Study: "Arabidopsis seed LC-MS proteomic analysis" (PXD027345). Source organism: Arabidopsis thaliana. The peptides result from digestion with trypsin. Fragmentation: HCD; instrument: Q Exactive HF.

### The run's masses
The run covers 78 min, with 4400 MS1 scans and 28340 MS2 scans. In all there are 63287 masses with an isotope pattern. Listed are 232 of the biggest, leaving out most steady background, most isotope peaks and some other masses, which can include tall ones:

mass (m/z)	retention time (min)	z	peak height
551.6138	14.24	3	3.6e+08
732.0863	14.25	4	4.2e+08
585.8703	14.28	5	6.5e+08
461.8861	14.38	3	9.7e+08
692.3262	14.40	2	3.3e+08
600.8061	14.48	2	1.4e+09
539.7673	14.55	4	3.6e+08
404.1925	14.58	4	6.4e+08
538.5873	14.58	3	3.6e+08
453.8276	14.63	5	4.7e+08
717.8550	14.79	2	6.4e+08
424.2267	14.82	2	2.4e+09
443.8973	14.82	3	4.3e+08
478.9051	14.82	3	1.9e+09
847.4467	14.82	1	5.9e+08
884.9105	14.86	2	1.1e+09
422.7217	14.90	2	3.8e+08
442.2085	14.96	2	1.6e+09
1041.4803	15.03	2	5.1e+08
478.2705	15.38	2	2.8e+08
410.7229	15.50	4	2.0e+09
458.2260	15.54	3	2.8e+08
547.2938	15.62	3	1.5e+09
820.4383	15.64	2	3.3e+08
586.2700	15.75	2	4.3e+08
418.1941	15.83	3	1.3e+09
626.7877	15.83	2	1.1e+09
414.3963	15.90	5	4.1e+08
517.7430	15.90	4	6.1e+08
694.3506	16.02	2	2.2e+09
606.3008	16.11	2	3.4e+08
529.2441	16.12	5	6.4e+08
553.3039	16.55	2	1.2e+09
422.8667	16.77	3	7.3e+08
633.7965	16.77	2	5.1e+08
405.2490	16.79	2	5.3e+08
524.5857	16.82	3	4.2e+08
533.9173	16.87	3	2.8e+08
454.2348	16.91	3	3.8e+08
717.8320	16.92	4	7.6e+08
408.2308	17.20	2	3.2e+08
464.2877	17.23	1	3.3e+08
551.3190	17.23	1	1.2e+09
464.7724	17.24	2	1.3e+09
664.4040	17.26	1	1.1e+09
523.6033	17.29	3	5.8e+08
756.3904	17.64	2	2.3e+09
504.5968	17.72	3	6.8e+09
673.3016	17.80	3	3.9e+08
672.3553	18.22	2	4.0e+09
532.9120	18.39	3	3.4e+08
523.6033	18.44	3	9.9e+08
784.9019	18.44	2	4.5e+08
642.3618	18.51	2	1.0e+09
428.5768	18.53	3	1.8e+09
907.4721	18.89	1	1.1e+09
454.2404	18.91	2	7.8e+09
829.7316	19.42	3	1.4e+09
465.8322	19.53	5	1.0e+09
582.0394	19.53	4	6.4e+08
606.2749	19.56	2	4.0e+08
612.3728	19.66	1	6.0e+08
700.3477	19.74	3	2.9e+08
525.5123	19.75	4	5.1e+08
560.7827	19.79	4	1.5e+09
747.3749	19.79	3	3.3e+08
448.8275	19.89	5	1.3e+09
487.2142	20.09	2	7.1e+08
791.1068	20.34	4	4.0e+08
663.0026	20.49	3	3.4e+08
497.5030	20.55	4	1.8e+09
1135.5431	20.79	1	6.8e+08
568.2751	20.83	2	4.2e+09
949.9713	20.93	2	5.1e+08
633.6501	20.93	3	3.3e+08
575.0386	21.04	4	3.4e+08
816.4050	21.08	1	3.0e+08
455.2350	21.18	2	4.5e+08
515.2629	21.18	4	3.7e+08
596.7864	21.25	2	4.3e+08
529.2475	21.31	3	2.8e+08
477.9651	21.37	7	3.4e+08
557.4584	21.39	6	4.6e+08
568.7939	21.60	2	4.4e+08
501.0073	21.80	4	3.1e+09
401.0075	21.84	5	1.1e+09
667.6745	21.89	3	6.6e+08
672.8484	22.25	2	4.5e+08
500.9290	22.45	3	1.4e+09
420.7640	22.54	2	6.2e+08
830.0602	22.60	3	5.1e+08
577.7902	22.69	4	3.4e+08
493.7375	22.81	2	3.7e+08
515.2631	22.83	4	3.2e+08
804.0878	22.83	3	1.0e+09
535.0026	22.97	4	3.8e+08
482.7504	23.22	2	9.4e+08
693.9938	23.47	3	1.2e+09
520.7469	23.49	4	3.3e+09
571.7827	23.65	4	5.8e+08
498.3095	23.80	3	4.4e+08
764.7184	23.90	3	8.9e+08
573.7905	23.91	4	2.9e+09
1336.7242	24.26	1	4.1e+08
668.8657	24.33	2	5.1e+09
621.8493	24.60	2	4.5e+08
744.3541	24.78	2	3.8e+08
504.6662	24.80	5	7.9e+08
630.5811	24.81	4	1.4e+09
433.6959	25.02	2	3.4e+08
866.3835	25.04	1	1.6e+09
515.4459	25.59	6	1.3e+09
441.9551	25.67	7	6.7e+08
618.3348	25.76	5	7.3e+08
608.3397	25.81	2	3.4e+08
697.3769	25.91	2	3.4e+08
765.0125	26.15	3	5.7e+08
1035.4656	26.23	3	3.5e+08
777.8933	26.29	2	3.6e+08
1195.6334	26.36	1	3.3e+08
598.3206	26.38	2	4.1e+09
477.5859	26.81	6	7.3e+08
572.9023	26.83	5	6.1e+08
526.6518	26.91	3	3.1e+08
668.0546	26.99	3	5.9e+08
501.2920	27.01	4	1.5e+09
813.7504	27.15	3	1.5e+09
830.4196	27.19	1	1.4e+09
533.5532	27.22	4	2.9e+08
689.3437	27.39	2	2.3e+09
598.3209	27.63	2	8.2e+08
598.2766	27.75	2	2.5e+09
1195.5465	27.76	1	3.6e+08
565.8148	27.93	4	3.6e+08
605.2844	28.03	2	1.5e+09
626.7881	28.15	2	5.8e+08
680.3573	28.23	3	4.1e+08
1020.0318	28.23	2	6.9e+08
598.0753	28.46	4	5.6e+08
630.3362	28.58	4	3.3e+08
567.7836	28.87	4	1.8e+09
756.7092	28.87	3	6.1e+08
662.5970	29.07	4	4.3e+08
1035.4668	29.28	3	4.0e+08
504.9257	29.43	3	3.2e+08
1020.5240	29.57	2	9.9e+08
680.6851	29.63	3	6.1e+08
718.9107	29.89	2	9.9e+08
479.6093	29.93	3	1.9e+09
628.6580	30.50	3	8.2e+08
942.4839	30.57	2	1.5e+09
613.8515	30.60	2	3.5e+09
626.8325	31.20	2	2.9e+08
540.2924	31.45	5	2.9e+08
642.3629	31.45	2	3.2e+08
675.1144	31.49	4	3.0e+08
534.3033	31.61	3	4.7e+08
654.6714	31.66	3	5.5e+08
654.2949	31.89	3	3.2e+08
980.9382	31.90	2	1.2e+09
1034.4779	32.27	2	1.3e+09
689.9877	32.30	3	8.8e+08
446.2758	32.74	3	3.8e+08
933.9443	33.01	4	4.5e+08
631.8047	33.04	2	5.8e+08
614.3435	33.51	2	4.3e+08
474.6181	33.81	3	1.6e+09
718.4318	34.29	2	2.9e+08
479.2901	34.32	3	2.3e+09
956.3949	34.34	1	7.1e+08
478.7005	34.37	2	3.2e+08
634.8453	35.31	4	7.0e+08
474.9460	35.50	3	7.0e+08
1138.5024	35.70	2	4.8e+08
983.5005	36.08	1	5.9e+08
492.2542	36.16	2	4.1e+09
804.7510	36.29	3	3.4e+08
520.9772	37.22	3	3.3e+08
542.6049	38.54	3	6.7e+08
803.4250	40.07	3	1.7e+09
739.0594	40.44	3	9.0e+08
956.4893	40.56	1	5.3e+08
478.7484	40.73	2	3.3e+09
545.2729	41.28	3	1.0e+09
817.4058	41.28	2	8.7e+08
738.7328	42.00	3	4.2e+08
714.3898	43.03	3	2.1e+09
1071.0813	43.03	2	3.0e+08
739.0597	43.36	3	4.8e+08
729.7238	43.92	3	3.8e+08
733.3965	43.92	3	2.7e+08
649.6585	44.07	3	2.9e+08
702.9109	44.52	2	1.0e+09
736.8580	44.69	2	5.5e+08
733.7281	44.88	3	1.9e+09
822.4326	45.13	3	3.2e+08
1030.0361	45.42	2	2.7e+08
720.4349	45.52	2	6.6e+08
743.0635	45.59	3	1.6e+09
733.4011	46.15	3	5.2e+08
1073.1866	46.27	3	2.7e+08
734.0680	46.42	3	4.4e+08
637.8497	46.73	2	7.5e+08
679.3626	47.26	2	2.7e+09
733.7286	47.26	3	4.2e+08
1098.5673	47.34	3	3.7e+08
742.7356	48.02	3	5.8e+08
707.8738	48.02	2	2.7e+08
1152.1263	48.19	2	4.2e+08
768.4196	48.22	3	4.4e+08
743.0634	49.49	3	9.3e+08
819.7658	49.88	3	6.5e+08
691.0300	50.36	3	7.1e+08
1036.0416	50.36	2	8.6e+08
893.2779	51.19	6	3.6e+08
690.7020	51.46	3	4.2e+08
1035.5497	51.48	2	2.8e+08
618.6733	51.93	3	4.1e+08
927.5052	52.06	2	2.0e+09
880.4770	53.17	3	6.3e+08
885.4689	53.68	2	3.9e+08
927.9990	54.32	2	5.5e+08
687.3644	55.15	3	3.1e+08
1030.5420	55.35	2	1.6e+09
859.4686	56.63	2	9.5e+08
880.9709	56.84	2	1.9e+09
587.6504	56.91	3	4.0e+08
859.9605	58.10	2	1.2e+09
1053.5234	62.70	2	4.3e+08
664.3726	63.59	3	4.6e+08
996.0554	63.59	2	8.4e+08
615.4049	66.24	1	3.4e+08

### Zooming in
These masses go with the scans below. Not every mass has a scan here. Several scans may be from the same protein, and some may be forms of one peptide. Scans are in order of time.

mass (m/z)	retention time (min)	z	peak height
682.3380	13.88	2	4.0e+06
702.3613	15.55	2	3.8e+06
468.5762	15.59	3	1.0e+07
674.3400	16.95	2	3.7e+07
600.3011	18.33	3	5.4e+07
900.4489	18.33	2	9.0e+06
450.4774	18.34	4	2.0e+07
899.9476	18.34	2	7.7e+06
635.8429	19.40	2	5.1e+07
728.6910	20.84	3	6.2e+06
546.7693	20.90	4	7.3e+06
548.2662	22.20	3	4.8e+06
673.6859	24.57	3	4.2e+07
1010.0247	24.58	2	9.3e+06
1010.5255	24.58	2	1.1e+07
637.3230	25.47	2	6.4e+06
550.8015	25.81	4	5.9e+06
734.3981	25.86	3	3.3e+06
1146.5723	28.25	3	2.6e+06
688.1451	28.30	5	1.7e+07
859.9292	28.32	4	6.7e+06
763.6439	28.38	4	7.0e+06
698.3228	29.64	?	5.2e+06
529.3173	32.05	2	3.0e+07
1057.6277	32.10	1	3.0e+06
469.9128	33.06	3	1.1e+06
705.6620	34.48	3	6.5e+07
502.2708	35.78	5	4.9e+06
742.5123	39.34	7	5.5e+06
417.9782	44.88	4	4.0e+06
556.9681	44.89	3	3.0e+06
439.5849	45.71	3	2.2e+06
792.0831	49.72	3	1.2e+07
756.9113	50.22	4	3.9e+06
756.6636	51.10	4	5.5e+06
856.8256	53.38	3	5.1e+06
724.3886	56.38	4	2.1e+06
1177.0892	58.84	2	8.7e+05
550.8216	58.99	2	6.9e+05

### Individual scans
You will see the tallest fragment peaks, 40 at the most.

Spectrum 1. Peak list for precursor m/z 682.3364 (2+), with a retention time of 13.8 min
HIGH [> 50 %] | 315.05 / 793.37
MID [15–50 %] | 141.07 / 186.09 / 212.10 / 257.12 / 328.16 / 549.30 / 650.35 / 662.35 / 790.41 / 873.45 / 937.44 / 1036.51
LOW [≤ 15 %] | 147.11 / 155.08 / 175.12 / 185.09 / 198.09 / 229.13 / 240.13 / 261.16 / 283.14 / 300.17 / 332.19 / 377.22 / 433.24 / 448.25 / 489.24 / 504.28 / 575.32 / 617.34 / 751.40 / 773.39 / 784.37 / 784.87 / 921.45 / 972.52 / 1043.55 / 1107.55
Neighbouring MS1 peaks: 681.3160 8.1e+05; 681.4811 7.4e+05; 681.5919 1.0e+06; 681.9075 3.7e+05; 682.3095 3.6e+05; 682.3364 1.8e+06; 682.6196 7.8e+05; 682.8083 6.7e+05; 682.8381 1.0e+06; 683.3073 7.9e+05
Sequence: GGAAAVM(ox)QSAATANK
ID confidence: very high
Assignments:
147.11 y1
186.09 b3
229.13 a4
257.12 b4
261.16 y2
300.17 a5
328.16 b5
332.19 y3
433.24 y4
504.28 y5
575.32 y6
662.35 y7
773.39 y8-NH3
790.41 y8
873.45 y9-CH4SO
937.44 y9
972.52 y10-CH4SO
1036.51 y10
1043.55 y11-CH4SO
1107.55 y11

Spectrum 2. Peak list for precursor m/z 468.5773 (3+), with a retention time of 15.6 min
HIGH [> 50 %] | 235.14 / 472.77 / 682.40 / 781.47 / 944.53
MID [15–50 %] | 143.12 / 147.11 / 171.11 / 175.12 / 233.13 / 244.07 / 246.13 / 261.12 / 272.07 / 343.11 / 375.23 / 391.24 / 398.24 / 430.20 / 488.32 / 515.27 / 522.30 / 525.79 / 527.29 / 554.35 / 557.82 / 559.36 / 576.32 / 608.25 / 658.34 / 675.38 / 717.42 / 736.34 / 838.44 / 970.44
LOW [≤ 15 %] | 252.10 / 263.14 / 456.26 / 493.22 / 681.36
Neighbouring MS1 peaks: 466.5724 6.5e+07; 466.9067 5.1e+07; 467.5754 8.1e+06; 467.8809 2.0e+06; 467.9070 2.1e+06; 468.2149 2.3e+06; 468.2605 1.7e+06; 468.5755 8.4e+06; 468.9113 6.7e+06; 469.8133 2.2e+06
Sequence: EC(cam)AVYVQRPGPK
ID confidence: very high
Assignments:
143.12 internal AV-CO
147.11 y1
171.11 internal AV
235.14 internal VY-CO
263.14 internal VY
272.07 b2-H2O
343.11 b3-H2O
391.24 y7(2+)
398.24 y4
472.77 y8(2+)
522.30 y9(2+)
557.82 y10(2+)
682.40 y6
781.47 y7
944.53 y8

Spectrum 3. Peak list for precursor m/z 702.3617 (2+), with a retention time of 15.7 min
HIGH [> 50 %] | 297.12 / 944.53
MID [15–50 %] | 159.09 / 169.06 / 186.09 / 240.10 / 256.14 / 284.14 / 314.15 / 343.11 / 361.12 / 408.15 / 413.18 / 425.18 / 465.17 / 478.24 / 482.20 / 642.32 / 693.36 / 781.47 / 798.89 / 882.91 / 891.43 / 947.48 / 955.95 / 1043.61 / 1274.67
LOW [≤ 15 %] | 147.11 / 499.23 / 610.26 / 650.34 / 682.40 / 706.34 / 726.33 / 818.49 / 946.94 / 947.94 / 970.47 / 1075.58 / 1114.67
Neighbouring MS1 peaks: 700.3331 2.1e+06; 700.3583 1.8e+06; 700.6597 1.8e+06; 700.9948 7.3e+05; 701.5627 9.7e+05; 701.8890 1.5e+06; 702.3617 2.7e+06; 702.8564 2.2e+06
The same neutral mass as scan 2, in a different charge state and at about the same time. Recurring here: scan 2's y1, y6, y7 and y8.
Sequence: EC(cam)AVYVQRPGPK
ID confidence: very high
Assignments:
147.11 y1
343.11 b3-H2O
361.12 b3
682.40 y6
781.47 y7
944.53 y8
1043.61 y9
1274.67 y11

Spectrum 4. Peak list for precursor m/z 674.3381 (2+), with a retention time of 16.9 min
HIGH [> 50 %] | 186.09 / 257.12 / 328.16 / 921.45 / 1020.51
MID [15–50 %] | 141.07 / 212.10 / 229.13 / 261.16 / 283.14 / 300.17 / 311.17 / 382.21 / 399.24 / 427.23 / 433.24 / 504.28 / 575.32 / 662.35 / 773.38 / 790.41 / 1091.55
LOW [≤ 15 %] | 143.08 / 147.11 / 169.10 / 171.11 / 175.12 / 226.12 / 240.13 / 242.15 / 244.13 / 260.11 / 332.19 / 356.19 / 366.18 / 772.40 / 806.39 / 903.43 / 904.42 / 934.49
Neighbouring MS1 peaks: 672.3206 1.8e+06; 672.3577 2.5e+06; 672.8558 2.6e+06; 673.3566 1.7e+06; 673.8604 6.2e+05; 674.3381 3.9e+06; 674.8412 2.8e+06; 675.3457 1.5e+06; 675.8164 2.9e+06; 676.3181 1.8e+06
Compared with scan 1, the neutral mass is about 16.00 Da lighter. Shared peaks include scan 1's y1, y2, y3, y4, y5, y6, y7 and y8. Moved by the same mass: scan 1's y9 to 921.45, y10 to 1020.51, y11 to 1091.55.
Sequence: GGAAAVMQSAATANK
ID confidence: very high
Assignments:
143.08 internal AA
147.11 y1
171.11 internal AV
186.09 b3
229.13 a4
242.15 internal AAV
244.13 y2-NH3
257.12 b4
260.11 internal MQ
261.16 y2
300.17 a5
328.16 b5
332.19 y3
399.24 a6
427.23 b6
433.24 y4
504.28 y5
575.32 y6
662.35 y7
772.40 y8-H2O
773.38 y8-NH3
790.41 y8
903.43 y9-H2O
904.42 y9-NH3
921.45 y9
1020.51 y10
1091.55 y11

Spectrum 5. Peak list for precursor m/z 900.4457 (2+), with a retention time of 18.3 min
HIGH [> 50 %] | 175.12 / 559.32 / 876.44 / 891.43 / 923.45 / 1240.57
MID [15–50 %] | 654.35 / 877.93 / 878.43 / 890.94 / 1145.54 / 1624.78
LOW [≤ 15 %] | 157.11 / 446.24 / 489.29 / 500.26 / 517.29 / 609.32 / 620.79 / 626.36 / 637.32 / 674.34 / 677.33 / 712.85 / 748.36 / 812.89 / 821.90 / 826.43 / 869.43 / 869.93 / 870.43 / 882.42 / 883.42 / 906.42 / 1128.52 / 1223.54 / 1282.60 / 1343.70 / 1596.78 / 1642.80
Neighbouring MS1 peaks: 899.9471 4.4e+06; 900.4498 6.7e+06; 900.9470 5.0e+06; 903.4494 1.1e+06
Sequence: RGGFVHPGDTTDLAAER with an M+1 precursor
ID confidence: very high
Assignments:
157.11 y1-H2O
175.12 y1
446.24 y4
489.29 a5
500.26 b5-NH3
517.29 b5
559.32 y5
620.79 b12(2+)
626.36 a6
637.32 b6-NH3
654.35 b6
674.34 y6
677.33 b13(2+)
712.85 b14(2+)
748.36 b15(2+)
812.89 b16(2+)
821.90 y16(2+)
876.44 y8
890.94 precursor-H2O(2+)
891.43 precursor-NH3(2+)
906.42 b9-NH3
923.45 b9
1128.52 y11-NH3
1145.54 y11
1223.54 b12-NH3
1240.57 b12
1282.60 y12
1596.78 a16
1624.78 b16
1642.80 y16

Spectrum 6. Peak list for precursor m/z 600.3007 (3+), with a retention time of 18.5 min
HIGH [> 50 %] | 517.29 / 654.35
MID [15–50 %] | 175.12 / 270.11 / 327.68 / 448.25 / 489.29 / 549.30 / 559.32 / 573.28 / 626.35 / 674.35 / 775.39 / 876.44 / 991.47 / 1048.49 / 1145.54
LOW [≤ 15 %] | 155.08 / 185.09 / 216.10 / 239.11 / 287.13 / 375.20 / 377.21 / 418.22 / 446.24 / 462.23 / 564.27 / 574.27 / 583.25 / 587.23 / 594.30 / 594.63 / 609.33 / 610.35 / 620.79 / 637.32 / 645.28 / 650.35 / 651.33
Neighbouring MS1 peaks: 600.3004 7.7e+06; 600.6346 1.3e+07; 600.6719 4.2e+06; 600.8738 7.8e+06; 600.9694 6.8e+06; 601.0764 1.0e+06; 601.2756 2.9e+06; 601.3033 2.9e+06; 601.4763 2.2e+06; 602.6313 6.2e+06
Sequence: RGGFVHPGDTTDLAAER
ID confidence: very high
Assignments:
155.08 internal PG
175.12 y1
270.11 internal PGD
287.13 y2-NH3
327.68 b6(2+)
375.20 y3
418.22 b4
446.24 y4
462.23 b9(2+)
489.29 a5
517.29 b5
559.32 y5
564.27 y11-H2O(2+)
573.28 y11(2+)
587.23 internal PGDTTD
594.30 precursor-H2O(3+)
594.63 precursor-NH3(3+)
620.79 b12(2+)
626.35 a6
637.32 b6-NH3
654.35 b6
674.35 y6
775.39 y7
876.44 y8
991.47 y9
1048.49 y10
1145.54 y11

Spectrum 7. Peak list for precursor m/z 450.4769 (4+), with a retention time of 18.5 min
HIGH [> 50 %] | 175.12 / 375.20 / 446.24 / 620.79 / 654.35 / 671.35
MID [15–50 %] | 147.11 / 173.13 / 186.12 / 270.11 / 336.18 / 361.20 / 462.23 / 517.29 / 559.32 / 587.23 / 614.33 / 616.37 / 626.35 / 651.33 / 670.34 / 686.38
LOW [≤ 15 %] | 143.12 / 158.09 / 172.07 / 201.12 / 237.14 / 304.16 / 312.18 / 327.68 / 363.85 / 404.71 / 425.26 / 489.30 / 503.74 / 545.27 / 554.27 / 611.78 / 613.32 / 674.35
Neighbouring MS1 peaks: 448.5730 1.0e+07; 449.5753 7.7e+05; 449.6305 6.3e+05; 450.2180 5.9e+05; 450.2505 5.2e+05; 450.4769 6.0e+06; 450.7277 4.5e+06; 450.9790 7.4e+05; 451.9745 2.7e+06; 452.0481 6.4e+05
The same neutral mass as scan 6, at another charge and at about the same time. Recurring here: scan 6's b6(2+), b9(2+), b12(2+), y1, y3, y4, y5 and y6.
Sequence: RGGFVHPGDTTDLAAER
ID confidence: very high
Assignments:
158.09 y1-NH3
175.12 y1
270.11 internal PGD
304.16 y2
327.68 b6(2+)
375.20 y3
404.71 b8(2+)
446.24 y4
462.23 b9(2+)
489.30 a5
503.74 b10-H2O(2+)
517.29 b5
554.27 b11-H2O(2+)
559.32 y5
587.23 internal PGDTTD
611.78 b12-H2O(2+)
620.79 b12(2+)
626.35 a6
654.35 b6
674.35 y6

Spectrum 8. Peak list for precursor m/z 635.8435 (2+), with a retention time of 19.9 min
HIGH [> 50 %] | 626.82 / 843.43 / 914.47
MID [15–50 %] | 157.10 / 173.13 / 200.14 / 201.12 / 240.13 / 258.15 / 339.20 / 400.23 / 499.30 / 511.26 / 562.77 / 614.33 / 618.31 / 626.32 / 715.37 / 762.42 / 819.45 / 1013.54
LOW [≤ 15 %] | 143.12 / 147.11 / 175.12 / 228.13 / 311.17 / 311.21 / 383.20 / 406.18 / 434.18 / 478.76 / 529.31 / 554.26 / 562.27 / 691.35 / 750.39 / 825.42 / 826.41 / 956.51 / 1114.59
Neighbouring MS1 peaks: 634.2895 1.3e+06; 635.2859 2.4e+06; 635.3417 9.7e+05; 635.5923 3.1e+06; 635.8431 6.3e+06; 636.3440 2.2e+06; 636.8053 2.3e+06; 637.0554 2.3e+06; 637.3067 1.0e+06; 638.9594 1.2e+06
Sequence: GVTVAQTDVPGAR
ID confidence: very high
Assignments:
157.10 b2
173.13 internal VT-CO
175.12 y1
201.12 internal VT
240.13 b3-H2O
258.15 b3
339.20 b4-H2O
383.20 y4-NH3
400.23 y4
499.30 y5
614.33 y6
715.37 y7
825.42 y8-H2O
826.41 y8-NH3
843.43 y8
914.47 y9
1013.54 y10
1114.59 y11

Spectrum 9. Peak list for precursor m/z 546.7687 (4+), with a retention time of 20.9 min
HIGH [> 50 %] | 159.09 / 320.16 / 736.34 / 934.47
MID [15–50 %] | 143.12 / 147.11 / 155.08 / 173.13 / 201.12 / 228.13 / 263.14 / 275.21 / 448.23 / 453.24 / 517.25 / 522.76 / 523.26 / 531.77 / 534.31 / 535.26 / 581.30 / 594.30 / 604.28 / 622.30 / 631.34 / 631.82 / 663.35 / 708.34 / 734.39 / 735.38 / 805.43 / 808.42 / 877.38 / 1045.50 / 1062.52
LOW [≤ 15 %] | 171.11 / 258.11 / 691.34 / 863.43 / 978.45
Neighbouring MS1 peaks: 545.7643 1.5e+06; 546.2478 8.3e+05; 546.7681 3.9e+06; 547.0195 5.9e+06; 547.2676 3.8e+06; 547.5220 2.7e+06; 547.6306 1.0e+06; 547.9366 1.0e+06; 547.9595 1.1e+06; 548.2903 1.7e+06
Sequence: RYAGSSNWTVQEAAEC(cam)VKK
ID confidence: very high
Assignments:
147.11 y1
159.09 W immonium
173.13 internal TV-CO
201.12 internal TV
228.13 internal VQ
258.11 internal QE
275.21 y2
448.23 b4
517.25 b5-H2O
522.76 y9-H2O(2+)
523.26 y9-NH3(2+)
531.77 y9(2+)
534.31 y4
535.26 b5
581.30 y10(2+)
594.30 a6
604.28 b6-H2O
622.30 b6
631.82 y11(2+)
663.35 y5
708.34 a7
734.39 y6
736.34 b7
805.43 y7
934.47 y8
1045.50 y9-NH3
1062.52 y9

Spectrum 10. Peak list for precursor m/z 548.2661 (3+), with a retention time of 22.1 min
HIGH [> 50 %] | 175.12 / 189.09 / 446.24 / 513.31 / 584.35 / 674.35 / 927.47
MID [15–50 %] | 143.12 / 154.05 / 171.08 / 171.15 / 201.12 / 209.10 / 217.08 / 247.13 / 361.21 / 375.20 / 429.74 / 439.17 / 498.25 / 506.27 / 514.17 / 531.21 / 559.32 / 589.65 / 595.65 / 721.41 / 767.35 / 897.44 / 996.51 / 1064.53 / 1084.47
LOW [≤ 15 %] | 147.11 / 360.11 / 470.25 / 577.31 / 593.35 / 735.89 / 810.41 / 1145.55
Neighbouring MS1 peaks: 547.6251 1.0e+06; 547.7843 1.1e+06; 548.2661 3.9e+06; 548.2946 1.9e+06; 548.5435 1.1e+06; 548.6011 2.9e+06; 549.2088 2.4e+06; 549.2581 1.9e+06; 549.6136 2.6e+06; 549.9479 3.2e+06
Compared with scan 7, this peptide measures about 156.10 Da lighter. Recurring here: scan 7's y1, y3, y4, y5 and y6. Moved by the same mass: scan 7's b6 to 498.25 (b5 here).
Sequence: GGFVHPGDTTDLAAER
ID confidence: high
Assignments:
175.12 y1
375.20 y3
446.24 y4
470.25 a5
498.25 b5
559.32 y5
674.35 y6
767.35 b8
1084.47 b11
1145.55 y11

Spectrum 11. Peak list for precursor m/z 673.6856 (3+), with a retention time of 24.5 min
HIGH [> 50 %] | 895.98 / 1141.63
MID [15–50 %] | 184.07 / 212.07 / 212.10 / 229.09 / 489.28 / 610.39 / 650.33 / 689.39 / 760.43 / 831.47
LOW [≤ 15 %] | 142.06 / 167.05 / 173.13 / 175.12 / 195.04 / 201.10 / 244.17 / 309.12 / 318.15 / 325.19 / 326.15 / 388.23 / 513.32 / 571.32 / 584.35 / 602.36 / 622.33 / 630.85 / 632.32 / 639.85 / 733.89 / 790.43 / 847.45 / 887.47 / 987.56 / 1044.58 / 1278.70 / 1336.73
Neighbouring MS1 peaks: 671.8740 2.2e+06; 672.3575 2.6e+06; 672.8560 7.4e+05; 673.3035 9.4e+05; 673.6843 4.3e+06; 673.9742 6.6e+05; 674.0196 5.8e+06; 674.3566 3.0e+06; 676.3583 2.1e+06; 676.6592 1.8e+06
Sequence: NNPNLSTHPGGVAASITAAAR
ID confidence: very high
Assignments:
175.12 y1
201.10 a2
212.07 b2-NH3
212.10 internal NP
229.09 b2
309.12 b3-NH3
325.19 internal PNL
326.15 b3
388.23 y4
489.28 y5
571.32 y13(2+)
584.35 y6-H2O
602.36 y6
630.85 y14-H2O(2+)
639.85 y14(2+)
650.33 internal PNLSTH
689.39 y7
733.89 y16(2+)
760.43 y8
790.43 y17(2+)
831.47 y9
847.45 y18(2+)
887.47 y19-NH3(2+)
895.98 y19(2+)
987.56 y11
1044.58 y12
1141.63 y13
1278.70 y14

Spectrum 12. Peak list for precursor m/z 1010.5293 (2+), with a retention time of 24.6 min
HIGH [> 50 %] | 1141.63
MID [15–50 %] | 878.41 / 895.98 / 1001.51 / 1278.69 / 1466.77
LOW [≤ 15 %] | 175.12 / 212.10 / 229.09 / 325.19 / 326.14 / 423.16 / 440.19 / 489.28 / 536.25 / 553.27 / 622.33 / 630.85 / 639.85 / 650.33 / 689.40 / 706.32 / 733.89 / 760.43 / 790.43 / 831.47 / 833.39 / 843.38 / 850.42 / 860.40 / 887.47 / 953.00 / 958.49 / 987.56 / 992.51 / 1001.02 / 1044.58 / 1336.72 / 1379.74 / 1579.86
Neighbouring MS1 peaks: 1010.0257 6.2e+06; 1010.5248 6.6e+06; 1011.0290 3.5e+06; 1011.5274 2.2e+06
Sequence: NNPNLSTHPGGVAASITAAAR with an M+1 precursor
ID confidence: very high
Assignments:
212.10 internal NP
229.09 b2
325.19 internal PNL
326.14 b3
423.16 b4-NH3
440.19 b4
489.28 y5
536.25 b5-NH3
553.27 b5
630.85 y14-H2O(2+)
639.85 y14(2+)
650.33 internal PNLSTH
689.40 y7
733.89 y16(2+)
760.43 y8
790.43 y17(2+)
831.47 y9
850.42 a8
860.40 b8-H2O
878.41 b8
895.98 y19(2+)
953.00 y20(2+)
987.56 y11
1001.02 precursor-H2O(2+)
1001.51 precursor-NH3(2+)
1044.58 y12
1141.63 y13
1278.69 y14
1379.74 y15
1466.77 y16
1579.86 y17

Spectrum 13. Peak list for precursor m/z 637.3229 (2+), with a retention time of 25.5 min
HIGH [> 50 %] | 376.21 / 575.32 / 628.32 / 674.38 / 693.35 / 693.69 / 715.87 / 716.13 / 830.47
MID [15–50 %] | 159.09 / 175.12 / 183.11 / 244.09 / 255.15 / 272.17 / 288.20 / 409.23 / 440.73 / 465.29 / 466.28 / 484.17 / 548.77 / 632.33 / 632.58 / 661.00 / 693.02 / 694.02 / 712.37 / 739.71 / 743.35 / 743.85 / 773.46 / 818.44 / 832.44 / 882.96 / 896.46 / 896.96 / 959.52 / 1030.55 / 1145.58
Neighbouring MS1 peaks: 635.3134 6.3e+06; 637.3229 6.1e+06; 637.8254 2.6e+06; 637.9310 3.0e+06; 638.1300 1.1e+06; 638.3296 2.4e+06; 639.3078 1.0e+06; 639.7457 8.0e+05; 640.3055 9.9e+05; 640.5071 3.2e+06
Sequence: QDAEGVVSAELR
ID confidence: very high
Assignments:
175.12 y1
244.09 b2
288.20 y2
484.17 b5-NH3
575.32 y5
628.32 precursor-H2O(2+)
674.38 y6
830.47 y8
959.52 y9
1030.55 y10
1145.58 y11

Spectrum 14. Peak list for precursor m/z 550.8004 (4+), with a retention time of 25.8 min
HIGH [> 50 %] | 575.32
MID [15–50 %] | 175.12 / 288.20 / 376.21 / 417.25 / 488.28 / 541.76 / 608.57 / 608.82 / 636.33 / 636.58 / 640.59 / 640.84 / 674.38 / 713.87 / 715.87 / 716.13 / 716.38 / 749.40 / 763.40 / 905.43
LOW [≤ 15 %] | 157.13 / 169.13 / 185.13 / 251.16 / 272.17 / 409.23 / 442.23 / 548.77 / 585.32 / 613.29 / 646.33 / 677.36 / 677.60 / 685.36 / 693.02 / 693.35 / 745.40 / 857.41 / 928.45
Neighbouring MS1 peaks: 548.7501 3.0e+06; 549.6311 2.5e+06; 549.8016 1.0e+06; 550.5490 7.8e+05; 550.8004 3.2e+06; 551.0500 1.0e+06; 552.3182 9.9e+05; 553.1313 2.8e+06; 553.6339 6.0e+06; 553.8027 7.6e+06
Sequence: LAADKAVTRQDAEGVVSAELR with an M+1 precursor
ID confidence: very high
Assignments:
157.13 a2
175.12 y1
185.13 b2
288.20 y2
417.25 y3
488.28 y4
575.32 y5
585.32 b11(2+)
674.38 y6
685.36 b13(2+)
713.87 b14(2+)
763.40 b15(2+)

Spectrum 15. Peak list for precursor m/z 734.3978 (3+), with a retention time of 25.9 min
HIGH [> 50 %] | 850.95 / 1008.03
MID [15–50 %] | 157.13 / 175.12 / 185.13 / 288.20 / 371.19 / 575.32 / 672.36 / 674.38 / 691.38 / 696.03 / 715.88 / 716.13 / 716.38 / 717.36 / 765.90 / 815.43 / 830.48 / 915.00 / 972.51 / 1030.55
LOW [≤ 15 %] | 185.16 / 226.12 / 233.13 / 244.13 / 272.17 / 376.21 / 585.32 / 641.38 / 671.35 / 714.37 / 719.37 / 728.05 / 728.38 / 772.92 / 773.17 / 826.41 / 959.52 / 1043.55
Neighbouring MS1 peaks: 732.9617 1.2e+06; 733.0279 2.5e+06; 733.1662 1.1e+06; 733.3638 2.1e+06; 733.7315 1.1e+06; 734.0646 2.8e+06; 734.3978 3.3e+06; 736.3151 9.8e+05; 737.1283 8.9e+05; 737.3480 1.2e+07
Sequence: LAADKAVTRQDAEGVVSAELR with an M+2 precursor
ID confidence: very high
Assignments:
157.13 a2
175.12 y1
185.13 b2
244.13 internal DK
288.20 y2
371.19 b4
575.32 y5
585.32 b11(2+)
672.36 y19(3+)
674.38 y6
696.03 y20(3+)
728.05 precursor-NH3(3+)
765.90 y14(2+)
815.43 y15(2+)
830.48 y8
850.95 y16(2+)
915.00 y17(2+)
959.52 y9
972.51 y18(2+)
1008.03 y19(2+)
1030.55 y10
1043.55 y20(2+)

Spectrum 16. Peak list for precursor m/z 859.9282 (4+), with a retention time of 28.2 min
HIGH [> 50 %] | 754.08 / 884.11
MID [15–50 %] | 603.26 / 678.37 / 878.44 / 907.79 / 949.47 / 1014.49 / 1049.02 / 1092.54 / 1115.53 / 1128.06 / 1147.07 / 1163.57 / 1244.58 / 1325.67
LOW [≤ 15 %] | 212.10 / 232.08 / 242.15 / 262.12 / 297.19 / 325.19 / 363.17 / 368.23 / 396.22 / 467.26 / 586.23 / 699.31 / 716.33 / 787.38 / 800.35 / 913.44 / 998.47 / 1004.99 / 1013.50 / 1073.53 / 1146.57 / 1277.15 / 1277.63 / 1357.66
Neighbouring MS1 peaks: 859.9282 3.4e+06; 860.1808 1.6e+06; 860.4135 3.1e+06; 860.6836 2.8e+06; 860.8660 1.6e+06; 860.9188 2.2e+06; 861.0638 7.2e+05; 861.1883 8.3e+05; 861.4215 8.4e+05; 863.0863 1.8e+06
Sequence: AC(cam)GTNVIAPGGIAASAQSAANHNATIDRDEDKIK
ID confidence: high
Assignments:
212.10 internal PGG
232.08 b2
242.15 internal GIA
325.19 internal PGGI
396.22 internal PGGIA
467.26 internal PGGIAA
586.23 b6-NH3
603.26 b6
699.31 b7-NH3
787.38 b8
884.11 y26(3+)
907.79 y27(3+)
949.47 y17(2+)
998.47 b11
1004.99 y18-NH3(2+)
1013.50 y18(2+)
1049.02 y19(2+)
1092.54 y20(2+)
1128.06 y21(2+)
1163.57 y22(2+)
1277.15 y25(2+)
1325.67 y26(2+)

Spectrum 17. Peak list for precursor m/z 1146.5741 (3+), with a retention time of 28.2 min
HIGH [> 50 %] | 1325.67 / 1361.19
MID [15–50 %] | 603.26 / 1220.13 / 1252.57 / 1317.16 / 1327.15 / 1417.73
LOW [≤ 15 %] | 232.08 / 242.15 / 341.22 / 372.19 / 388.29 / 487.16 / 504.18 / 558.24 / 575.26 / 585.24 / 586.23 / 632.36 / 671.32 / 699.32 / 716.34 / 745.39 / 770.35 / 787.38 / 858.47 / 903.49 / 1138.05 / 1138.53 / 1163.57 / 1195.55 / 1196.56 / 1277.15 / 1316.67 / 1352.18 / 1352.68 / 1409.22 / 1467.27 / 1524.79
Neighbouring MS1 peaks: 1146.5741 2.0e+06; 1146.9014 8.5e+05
Sequence: AC(cam)GTNVIAPGGIAASAQSAANHNATIDRDEDKIK with an M+1 precursor
ID confidence: high
Assignments:
232.08 b2
242.15 internal GIA
372.19 internal GTNV
388.29 y3
487.16 b5-NH3
504.18 b5
575.26 a6
585.24 b6-H2O
586.23 b6-NH3
603.26 b6
632.36 y5
699.32 b7-NH3
716.34 b7
770.35 b8-NH3
787.38 b8
903.49 y7
1163.57 y22(2+)
1220.13 y23(2+)
1277.15 y25(2+)
1316.67 y26-H2O(2+)
1317.16 y26-NH3(2+)
1325.67 y26(2+)
1352.18 y27-H2O(2+)
1352.68 y27-NH3(2+)
1361.19 y27(2+)
1409.22 y28-NH3(2+)
1417.73 y12
1467.27 y29(2+)

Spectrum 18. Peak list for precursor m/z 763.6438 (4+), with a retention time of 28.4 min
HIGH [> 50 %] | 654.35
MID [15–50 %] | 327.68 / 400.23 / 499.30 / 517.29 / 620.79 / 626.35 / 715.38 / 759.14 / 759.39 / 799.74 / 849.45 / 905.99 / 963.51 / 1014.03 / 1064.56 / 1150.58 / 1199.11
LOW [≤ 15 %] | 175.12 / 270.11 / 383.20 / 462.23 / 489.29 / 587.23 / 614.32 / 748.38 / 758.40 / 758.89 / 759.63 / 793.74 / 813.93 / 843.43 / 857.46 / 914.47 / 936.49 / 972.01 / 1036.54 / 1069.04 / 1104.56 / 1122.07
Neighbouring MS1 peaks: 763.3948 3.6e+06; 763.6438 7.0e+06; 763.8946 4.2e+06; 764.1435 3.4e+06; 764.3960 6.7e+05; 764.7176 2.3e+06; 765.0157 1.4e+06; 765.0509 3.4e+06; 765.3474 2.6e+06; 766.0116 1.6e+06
Sequence: RGGFVHPGDTTDLAAERGVTVAQTDVPGAR with an M+1 precursor
ID confidence: very high
Assignments:
175.12 y1
270.11 internal PGD
327.68 b6(2+)
383.20 y4-NH3
400.23 y4
462.23 b9(2+)
489.29 a5
499.30 y5
517.29 b5
587.23 internal PGDTTD
614.32 y6
620.79 b12(2+)
626.35 a6
654.35 b6
715.38 y7
748.38 b15(2+)
758.89 precursor-H2O(4+)
759.14 precursor-H2O(4+) iso1
759.39 precursor-H2O(4+) iso2
759.63 precursor-H2O(4+) iso3
799.74 y24(3+)
813.93 y16(2+)
843.43 y8
849.45 y17(2+)
905.99 y18(2+)
914.47 y9
963.51 y19(2+)
1014.03 y20(2+)
1064.56 y21(2+)
1069.04 b21(2+)
1104.56 b22(2+)
1122.07 y22(2+)
1150.58 y23(2+)
1199.11 y24(2+)

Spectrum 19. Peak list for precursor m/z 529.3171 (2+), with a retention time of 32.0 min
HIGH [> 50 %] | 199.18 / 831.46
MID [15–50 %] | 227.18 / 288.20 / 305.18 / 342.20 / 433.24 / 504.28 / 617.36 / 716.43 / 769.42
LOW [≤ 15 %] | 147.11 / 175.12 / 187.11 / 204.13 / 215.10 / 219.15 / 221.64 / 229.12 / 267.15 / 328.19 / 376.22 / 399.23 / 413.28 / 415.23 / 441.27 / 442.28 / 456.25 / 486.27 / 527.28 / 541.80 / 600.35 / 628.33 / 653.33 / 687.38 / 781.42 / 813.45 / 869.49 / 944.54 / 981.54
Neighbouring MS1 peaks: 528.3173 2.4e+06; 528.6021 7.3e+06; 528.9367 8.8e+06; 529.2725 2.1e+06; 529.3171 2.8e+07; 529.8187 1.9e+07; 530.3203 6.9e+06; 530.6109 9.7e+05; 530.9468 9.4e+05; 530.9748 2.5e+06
Sequence: LIDVLAGATGK
ID confidence: very high
Assignments:
147.11 y1
187.11 y2-NH3
199.18 a2
204.13 y2
215.10 internal DV
227.18 b2
229.12 internal ID
305.18 y3
328.19 internal IDV
342.20 b3
376.22 y4
399.23 internal DVLA
413.28 a4
415.23 y5-H2O
433.24 y5
441.27 b4
486.27 y6-H2O
504.28 y6
617.36 y7
716.43 y8
813.45 y9-H2O
831.46 y9
944.54 y10

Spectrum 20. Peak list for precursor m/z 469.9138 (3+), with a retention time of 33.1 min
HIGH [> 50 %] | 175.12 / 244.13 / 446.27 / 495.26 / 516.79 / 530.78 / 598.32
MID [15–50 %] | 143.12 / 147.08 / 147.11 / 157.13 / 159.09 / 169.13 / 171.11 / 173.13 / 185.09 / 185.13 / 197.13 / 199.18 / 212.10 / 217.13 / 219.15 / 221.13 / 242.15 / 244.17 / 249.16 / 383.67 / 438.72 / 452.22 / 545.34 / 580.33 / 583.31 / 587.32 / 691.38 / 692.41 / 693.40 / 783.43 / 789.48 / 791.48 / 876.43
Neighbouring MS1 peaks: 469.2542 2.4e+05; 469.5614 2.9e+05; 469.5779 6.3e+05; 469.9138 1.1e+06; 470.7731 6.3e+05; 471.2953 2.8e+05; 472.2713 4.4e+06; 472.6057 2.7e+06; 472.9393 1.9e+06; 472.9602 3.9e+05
Sequence: no peptide assigned

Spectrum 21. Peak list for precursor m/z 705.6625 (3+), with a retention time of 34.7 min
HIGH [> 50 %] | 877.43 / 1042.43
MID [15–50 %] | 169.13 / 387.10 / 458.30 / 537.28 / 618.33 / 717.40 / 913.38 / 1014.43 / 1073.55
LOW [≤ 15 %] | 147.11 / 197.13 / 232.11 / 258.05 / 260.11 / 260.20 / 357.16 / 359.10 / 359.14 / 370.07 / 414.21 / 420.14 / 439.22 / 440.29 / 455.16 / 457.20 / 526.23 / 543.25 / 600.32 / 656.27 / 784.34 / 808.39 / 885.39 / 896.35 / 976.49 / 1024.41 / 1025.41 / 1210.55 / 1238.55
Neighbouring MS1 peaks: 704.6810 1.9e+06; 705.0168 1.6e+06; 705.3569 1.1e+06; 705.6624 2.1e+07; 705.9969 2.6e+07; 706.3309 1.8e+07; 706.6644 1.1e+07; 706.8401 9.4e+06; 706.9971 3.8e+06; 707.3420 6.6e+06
Sequence: unassigned

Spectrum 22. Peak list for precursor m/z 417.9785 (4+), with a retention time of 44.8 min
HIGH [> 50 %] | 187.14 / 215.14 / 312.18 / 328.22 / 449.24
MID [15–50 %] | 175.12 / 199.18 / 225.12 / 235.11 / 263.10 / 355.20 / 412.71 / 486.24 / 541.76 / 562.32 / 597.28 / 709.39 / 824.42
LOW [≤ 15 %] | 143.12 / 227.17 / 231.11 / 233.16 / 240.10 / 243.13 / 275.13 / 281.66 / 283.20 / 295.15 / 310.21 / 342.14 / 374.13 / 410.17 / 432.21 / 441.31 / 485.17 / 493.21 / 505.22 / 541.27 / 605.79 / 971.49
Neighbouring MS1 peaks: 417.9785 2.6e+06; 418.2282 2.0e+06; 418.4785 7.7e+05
Sequence: TLLLEQFDFLHHR
ID confidence: very high
Assignments:
175.12 y1
187.14 a2
199.18 internal LL-CO
215.14 b2
225.12 y3(2+)
227.17 internal LL
235.11 internal FD-CO
243.13 internal LE
263.10 internal FD
275.13 internal HH
281.66 y4(2+)
295.15 y2-NH3
310.21 b3-H2O
312.18 y2
328.22 b3
355.20 y5(2+)
410.17 internal FDF
412.71 y6(2+)
432.21 y3-NH3
441.31 b4
449.24 y3
486.24 y7(2+)
541.27 y8-H2O(2+)
541.76 y8-NH3(2+)
562.32 y4
605.79 y9-H2O(2+)
709.39 y5
824.42 y6
971.49 y7

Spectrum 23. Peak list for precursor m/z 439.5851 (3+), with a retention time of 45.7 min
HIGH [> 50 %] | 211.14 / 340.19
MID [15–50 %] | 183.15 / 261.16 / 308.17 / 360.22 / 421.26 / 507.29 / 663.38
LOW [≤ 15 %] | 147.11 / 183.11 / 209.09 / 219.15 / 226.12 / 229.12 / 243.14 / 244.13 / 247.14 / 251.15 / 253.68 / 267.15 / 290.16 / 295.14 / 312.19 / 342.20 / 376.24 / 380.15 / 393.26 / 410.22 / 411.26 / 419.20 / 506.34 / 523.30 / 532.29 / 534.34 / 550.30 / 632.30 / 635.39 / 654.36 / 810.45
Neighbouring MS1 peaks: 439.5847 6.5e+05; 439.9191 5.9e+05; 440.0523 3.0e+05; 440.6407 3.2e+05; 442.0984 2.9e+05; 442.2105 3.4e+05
Sequence: GLHLLEFFVNK
ID confidence: very high
Assignments:
147.11 y1
244.13 y2-NH3
261.16 y2
290.16 b3-H2O
308.17 b3
360.22 y3
393.26 a4
421.26 b4
506.34 a5
507.29 y4
534.34 b5
635.39 a6
654.36 y5
663.38 b6
810.45 b7

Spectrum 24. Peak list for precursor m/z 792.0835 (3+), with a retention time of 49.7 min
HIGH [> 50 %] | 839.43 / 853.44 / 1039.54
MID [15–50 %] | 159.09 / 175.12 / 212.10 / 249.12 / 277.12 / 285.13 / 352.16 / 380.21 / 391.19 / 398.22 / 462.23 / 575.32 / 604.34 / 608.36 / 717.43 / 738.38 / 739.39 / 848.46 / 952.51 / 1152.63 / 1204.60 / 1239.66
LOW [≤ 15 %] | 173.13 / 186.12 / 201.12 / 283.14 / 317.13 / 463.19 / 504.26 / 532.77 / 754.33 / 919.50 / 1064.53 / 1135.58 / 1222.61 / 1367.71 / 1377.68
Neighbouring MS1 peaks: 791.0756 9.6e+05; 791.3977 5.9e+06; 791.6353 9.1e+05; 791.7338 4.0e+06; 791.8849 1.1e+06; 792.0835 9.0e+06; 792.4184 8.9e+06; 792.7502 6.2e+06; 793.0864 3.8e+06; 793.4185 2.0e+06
Sequence: HFLPIMNPGGASISLTYIASER
ID confidence: very high
Assignments:
173.13 internal SI-CO
175.12 y1
201.12 internal SI
212.10 internal NP
283.14 internal PGGA
285.13 b2
380.21 b3-H2O
391.19 y3
398.22 b3
462.23 y4
504.26 b9(2+)
532.77 b10(2+)
575.32 y5
608.36 b5
738.38 y6
739.39 b6
839.43 y7
853.44 b7
952.51 y8
1039.54 y9
1064.53 b10
1135.58 b11
1152.63 y10
1204.60 b12-H2O
1222.61 b12
1239.66 y11
1367.71 y13

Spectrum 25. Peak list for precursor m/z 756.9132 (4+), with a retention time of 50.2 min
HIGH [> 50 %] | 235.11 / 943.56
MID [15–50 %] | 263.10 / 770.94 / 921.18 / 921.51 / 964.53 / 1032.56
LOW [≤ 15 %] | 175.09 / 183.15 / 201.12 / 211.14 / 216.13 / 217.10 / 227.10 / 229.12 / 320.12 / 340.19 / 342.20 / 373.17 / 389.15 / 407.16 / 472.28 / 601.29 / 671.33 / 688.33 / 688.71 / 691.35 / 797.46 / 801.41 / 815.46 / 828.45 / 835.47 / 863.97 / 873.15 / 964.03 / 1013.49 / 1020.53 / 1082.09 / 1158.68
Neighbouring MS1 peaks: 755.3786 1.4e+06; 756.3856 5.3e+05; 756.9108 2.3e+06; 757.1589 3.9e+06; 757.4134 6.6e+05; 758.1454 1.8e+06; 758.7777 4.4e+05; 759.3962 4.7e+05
Sequence: DFGSIDILVHSLAN(deam)GPEVSKPLLETSRK with an M+1 precursor
ID confidence: high
Assignments:
183.15 internal PL-CO
201.12 internal SI
211.14 internal PL
216.13 internal SK
227.10 internal PE
229.12 internal ID
235.11 a2
263.10 b2
320.12 b3
342.20 internal IDI
373.17 internal GSID
389.15 b4-H2O
407.16 b4
472.28 y8(2+)
688.71 y19(3+)
770.94 y14(2+)
828.45 y15(2+)
835.47 y23(3+)
863.97 y16(2+)
873.15 y24(3+)
921.18 y26(3+)
921.51 y26(3+) iso1
943.56 y8
964.03 y18(2+)
964.53 y18(2+) iso1
1032.56 y19(2+)
1082.09 y20(2+)
1158.68 y10

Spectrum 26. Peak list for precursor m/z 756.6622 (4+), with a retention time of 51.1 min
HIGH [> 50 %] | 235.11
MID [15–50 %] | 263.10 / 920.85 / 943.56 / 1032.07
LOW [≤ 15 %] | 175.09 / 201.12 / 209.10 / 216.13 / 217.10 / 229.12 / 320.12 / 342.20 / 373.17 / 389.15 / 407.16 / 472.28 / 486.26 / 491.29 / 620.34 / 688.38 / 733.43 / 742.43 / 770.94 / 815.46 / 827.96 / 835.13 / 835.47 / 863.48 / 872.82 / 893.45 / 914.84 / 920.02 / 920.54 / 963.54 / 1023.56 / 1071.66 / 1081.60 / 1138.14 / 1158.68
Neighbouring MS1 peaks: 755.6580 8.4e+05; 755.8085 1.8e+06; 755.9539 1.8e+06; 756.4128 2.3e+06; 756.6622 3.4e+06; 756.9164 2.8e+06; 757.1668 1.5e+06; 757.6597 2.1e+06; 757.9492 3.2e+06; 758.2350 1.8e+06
Sequence: DFGSIDILVHSLANGPEVSKPLLETSRK with an M+1 precursor
ID confidence: very high
Assignments:
201.12 internal SI
216.13 internal SK
229.12 internal ID
235.11 a2
263.10 b2
320.12 b3
342.20 internal IDI
373.17 internal GSID
389.15 b4-H2O
407.16 b4
472.28 y8(2+)
491.29 y4
620.34 y5
688.38 y19(3+)
733.43 y6
742.43 y13(2+)
770.94 y14(2+)
827.96 y15(2+)
835.13 y23(3+)
835.47 y23(3+) iso1
863.48 y16(2+)
872.82 y24(3+)
920.02 y17(2+)
920.85 y26(3+)
943.56 y8
963.54 y18(2+)
1023.56 y19-NH3(2+)
1032.07 y19(2+)
1071.66 y9
1081.60 y20(2+)
1138.14 y21(2+)
1158.68 y10

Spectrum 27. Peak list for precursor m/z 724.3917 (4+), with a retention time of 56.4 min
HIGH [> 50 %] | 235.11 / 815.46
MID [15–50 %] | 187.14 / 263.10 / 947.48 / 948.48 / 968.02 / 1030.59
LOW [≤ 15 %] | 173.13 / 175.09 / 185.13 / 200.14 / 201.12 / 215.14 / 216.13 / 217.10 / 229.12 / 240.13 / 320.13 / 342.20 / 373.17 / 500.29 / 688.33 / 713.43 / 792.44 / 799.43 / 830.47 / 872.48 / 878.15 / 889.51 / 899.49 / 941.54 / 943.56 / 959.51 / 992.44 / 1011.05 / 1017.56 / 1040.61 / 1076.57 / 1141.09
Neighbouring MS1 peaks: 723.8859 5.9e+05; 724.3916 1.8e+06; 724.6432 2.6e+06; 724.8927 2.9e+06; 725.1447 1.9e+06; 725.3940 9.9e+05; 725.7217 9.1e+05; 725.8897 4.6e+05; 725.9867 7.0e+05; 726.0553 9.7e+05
Sequence: DFGSIDILVHSLANGPEVSKPLLETSR
ID confidence: high
Assignments:
173.13 internal SI-CO
185.13 internal LA
201.12 internal SI
216.13 internal SK
229.12 internal ID
235.11 a2
263.10 b2
320.13 b3
342.20 internal IDI
373.17 internal GSID
792.44 y22(3+)
799.43 y15(2+)
815.46 y7
878.15 y25(3+)
899.49 y17(2+)
943.56 y8
959.51 y18-NH3(2+)
968.02 y18(2+)
1017.56 y19(2+)
1030.59 y9

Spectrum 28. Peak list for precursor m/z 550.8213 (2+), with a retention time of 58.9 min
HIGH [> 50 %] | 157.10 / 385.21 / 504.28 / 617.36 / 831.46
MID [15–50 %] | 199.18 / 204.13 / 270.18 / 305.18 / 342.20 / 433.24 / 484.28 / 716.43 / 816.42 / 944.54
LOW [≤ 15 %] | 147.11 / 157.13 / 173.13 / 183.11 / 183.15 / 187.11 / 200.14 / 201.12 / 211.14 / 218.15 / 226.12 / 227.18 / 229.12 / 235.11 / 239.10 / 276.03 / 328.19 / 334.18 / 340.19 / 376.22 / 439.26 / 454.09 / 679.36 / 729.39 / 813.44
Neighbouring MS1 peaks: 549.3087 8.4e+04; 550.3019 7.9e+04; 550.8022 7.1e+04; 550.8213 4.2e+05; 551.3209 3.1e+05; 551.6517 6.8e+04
Relative to scan 19, the neutral mass is about 43.01 Da heavier. The peaks in common include that scan's y3, y4, y5, y6, y7, y8, y9 and y10. Moved by the same mass: that scan's b2 to 270.18, b3 to 385.21, b4 to 484.28.
Sequence: (carb)-LIDVLAGATGK
ID confidence: high
Assignments:
147.11 y1
157.10 b1
187.11 y2-NH3
201.12 internal ID-CO
204.13 y2
229.12 internal ID
270.18 b2
305.18 y3
328.19 internal IDV
376.22 y4
385.21 b3
433.24 y5
484.28 b4
504.28 y6
617.36 y7
716.43 y8
813.44 y9-H2O
831.46 y9
944.54 y10

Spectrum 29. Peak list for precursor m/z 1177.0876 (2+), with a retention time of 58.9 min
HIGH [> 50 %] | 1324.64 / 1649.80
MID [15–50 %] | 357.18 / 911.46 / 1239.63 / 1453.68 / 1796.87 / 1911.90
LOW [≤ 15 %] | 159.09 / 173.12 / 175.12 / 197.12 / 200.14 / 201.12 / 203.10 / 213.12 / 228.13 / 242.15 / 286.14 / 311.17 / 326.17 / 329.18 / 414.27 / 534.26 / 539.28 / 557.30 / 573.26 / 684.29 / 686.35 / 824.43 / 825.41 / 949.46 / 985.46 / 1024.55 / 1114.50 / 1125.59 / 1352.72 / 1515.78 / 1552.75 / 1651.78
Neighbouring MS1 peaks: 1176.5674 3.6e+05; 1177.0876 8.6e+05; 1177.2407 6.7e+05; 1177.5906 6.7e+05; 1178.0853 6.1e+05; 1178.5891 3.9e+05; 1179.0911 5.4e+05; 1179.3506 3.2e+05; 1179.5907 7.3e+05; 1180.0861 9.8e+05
Sequence: TVAGIDFPVEPLETTVC(cam)YWR
ID confidence: very high
Assignments:
242.15 internal AGI
286.14 internal GID
311.17 b4-H2O
326.17 internal PVE
329.18 b4
357.18 internal AGID
539.28 b6-H2O
557.30 b6
684.29 y4
686.35 b7-H2O
825.41 y13(2+)
985.46 y7
1114.50 y8
1324.64 y10
1453.68 y11
1552.75 y12
1649.80 y13
1796.87 y14
1911.90 y15

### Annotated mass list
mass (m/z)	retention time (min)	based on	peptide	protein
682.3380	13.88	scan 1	GGAAAVM(ox)QSAATANK	RAB28
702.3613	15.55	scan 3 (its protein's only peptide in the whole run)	EC(cam)AVYVQRPGPK	Crossover junction endonuclease MUS81 (A0A7G2F4Z9) (rests on one peptide)
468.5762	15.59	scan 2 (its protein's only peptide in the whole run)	EC(cam)AVYVQRPGPK	Crossover junction endonuclease MUS81 (A0A7G2F4Z9) (rests on one peptide)
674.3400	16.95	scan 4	GGAAAVMQSAATANK	RAB28
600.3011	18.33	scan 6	RGGFVHPGDTTDLAAER	RAB28
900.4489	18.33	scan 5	RGGFVHPGDTTDLAAER with an M+1 precursor	RAB28
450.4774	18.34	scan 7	RGGFVHPGDTTDLAAER	RAB28
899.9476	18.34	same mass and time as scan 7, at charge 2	RGGFVHPGDTTDLAAER	RAB28
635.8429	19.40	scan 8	GVTVAQTDVPGAR	RAB28
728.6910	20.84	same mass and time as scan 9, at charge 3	RYAGSSNWTVQEAAEC(cam)VKK	MOD1
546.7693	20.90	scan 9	RYAGSSNWTVQEAAEC(cam)VKK	MOD1
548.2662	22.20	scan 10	GGFVHPGDTTDLAAER	RAB28
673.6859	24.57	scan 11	NNPNLSTHPGGVAASITAAAR	RAB28
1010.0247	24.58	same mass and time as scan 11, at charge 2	NNPNLSTHPGGVAASITAAAR	RAB28
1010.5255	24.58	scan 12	NNPNLSTHPGGVAASITAAAR with an M+1 precursor	RAB28
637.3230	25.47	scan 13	QDAEGVVSAELR	RAB28
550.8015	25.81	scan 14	LAADKAVTRQDAEGVVSAELR with an M+1 precursor	RAB28
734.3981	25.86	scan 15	LAADKAVTRQDAEGVVSAELR with an M+2 precursor	RAB28
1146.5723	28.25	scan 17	AC(cam)GTNVIAPGGIAASAQSAANHNATIDRDEDKIK with an M+1 precursor	RAB28
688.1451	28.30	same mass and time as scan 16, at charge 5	AC(cam)GTNVIAPGGIAASAQSAANHNATIDRDEDKIK	RAB28
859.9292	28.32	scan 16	AC(cam)GTNVIAPGGIAASAQSAANHNATIDRDEDKIK	RAB28
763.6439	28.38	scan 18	RGGFVHPGDTTDLAAERGVTVAQTDVPGAR with an M+1 precursor	RAB28
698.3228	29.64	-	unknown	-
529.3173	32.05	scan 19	LIDVLAGATGK	RAB28
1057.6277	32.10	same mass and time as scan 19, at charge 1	LIDVLAGATGK	RAB28
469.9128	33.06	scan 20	unknown	-
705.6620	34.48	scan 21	unknown	-
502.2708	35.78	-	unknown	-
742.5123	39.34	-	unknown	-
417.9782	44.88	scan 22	TLLLEQFDFLHHR	At2g24580
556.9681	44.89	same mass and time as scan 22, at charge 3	TLLLEQFDFLHHR	At2g24580
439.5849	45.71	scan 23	GLHLLEFFVNK	At3g01520
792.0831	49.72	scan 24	HFLPIMNPGGASISLTYIASER	MOD1
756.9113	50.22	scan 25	DFGSIDILVHSLAN(deam)GPEVSKPLLETSRK with an M+1 precursor	MOD1
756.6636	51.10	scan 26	DFGSIDILVHSLANGPEVSKPLLETSRK with an M+1 precursor	MOD1
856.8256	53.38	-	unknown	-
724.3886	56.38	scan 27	DFGSIDILVHSLANGPEVSKPLLETSR	MOD1
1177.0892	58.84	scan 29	TVAGIDFPVEPLETTVC(cam)YWR	At2g24580
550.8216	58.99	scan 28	(carb)-LIDVLAGATGK	RAB28

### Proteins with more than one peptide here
- Scans 1, 4, 5, 6, 7, 8, 10, 11, 12, 13, 14, 15, 16, 17, 18, 19 and 28: 10 peptides of Late embryogenesis abundant protein 31 (RAB28, Q9LJ97). These scans cover residues 53-97 and 169-255 of its 262 residues.
- Scans 9, 24, 25, 26 and 27: 4 peptides of Enoyl-[acyl-carrier-protein] reductase [NADH], chloroplastic (MOD1, Q9SLA8). These scans cover residues 183-229 and 248-269 of its 390 residues.
- Scans 22 and 29: 2 peptides of Probable sarcosine oxidase (At2g24580, Q9SJA7). These scans cover residues 34-46 and 219-238 of its 416 residues.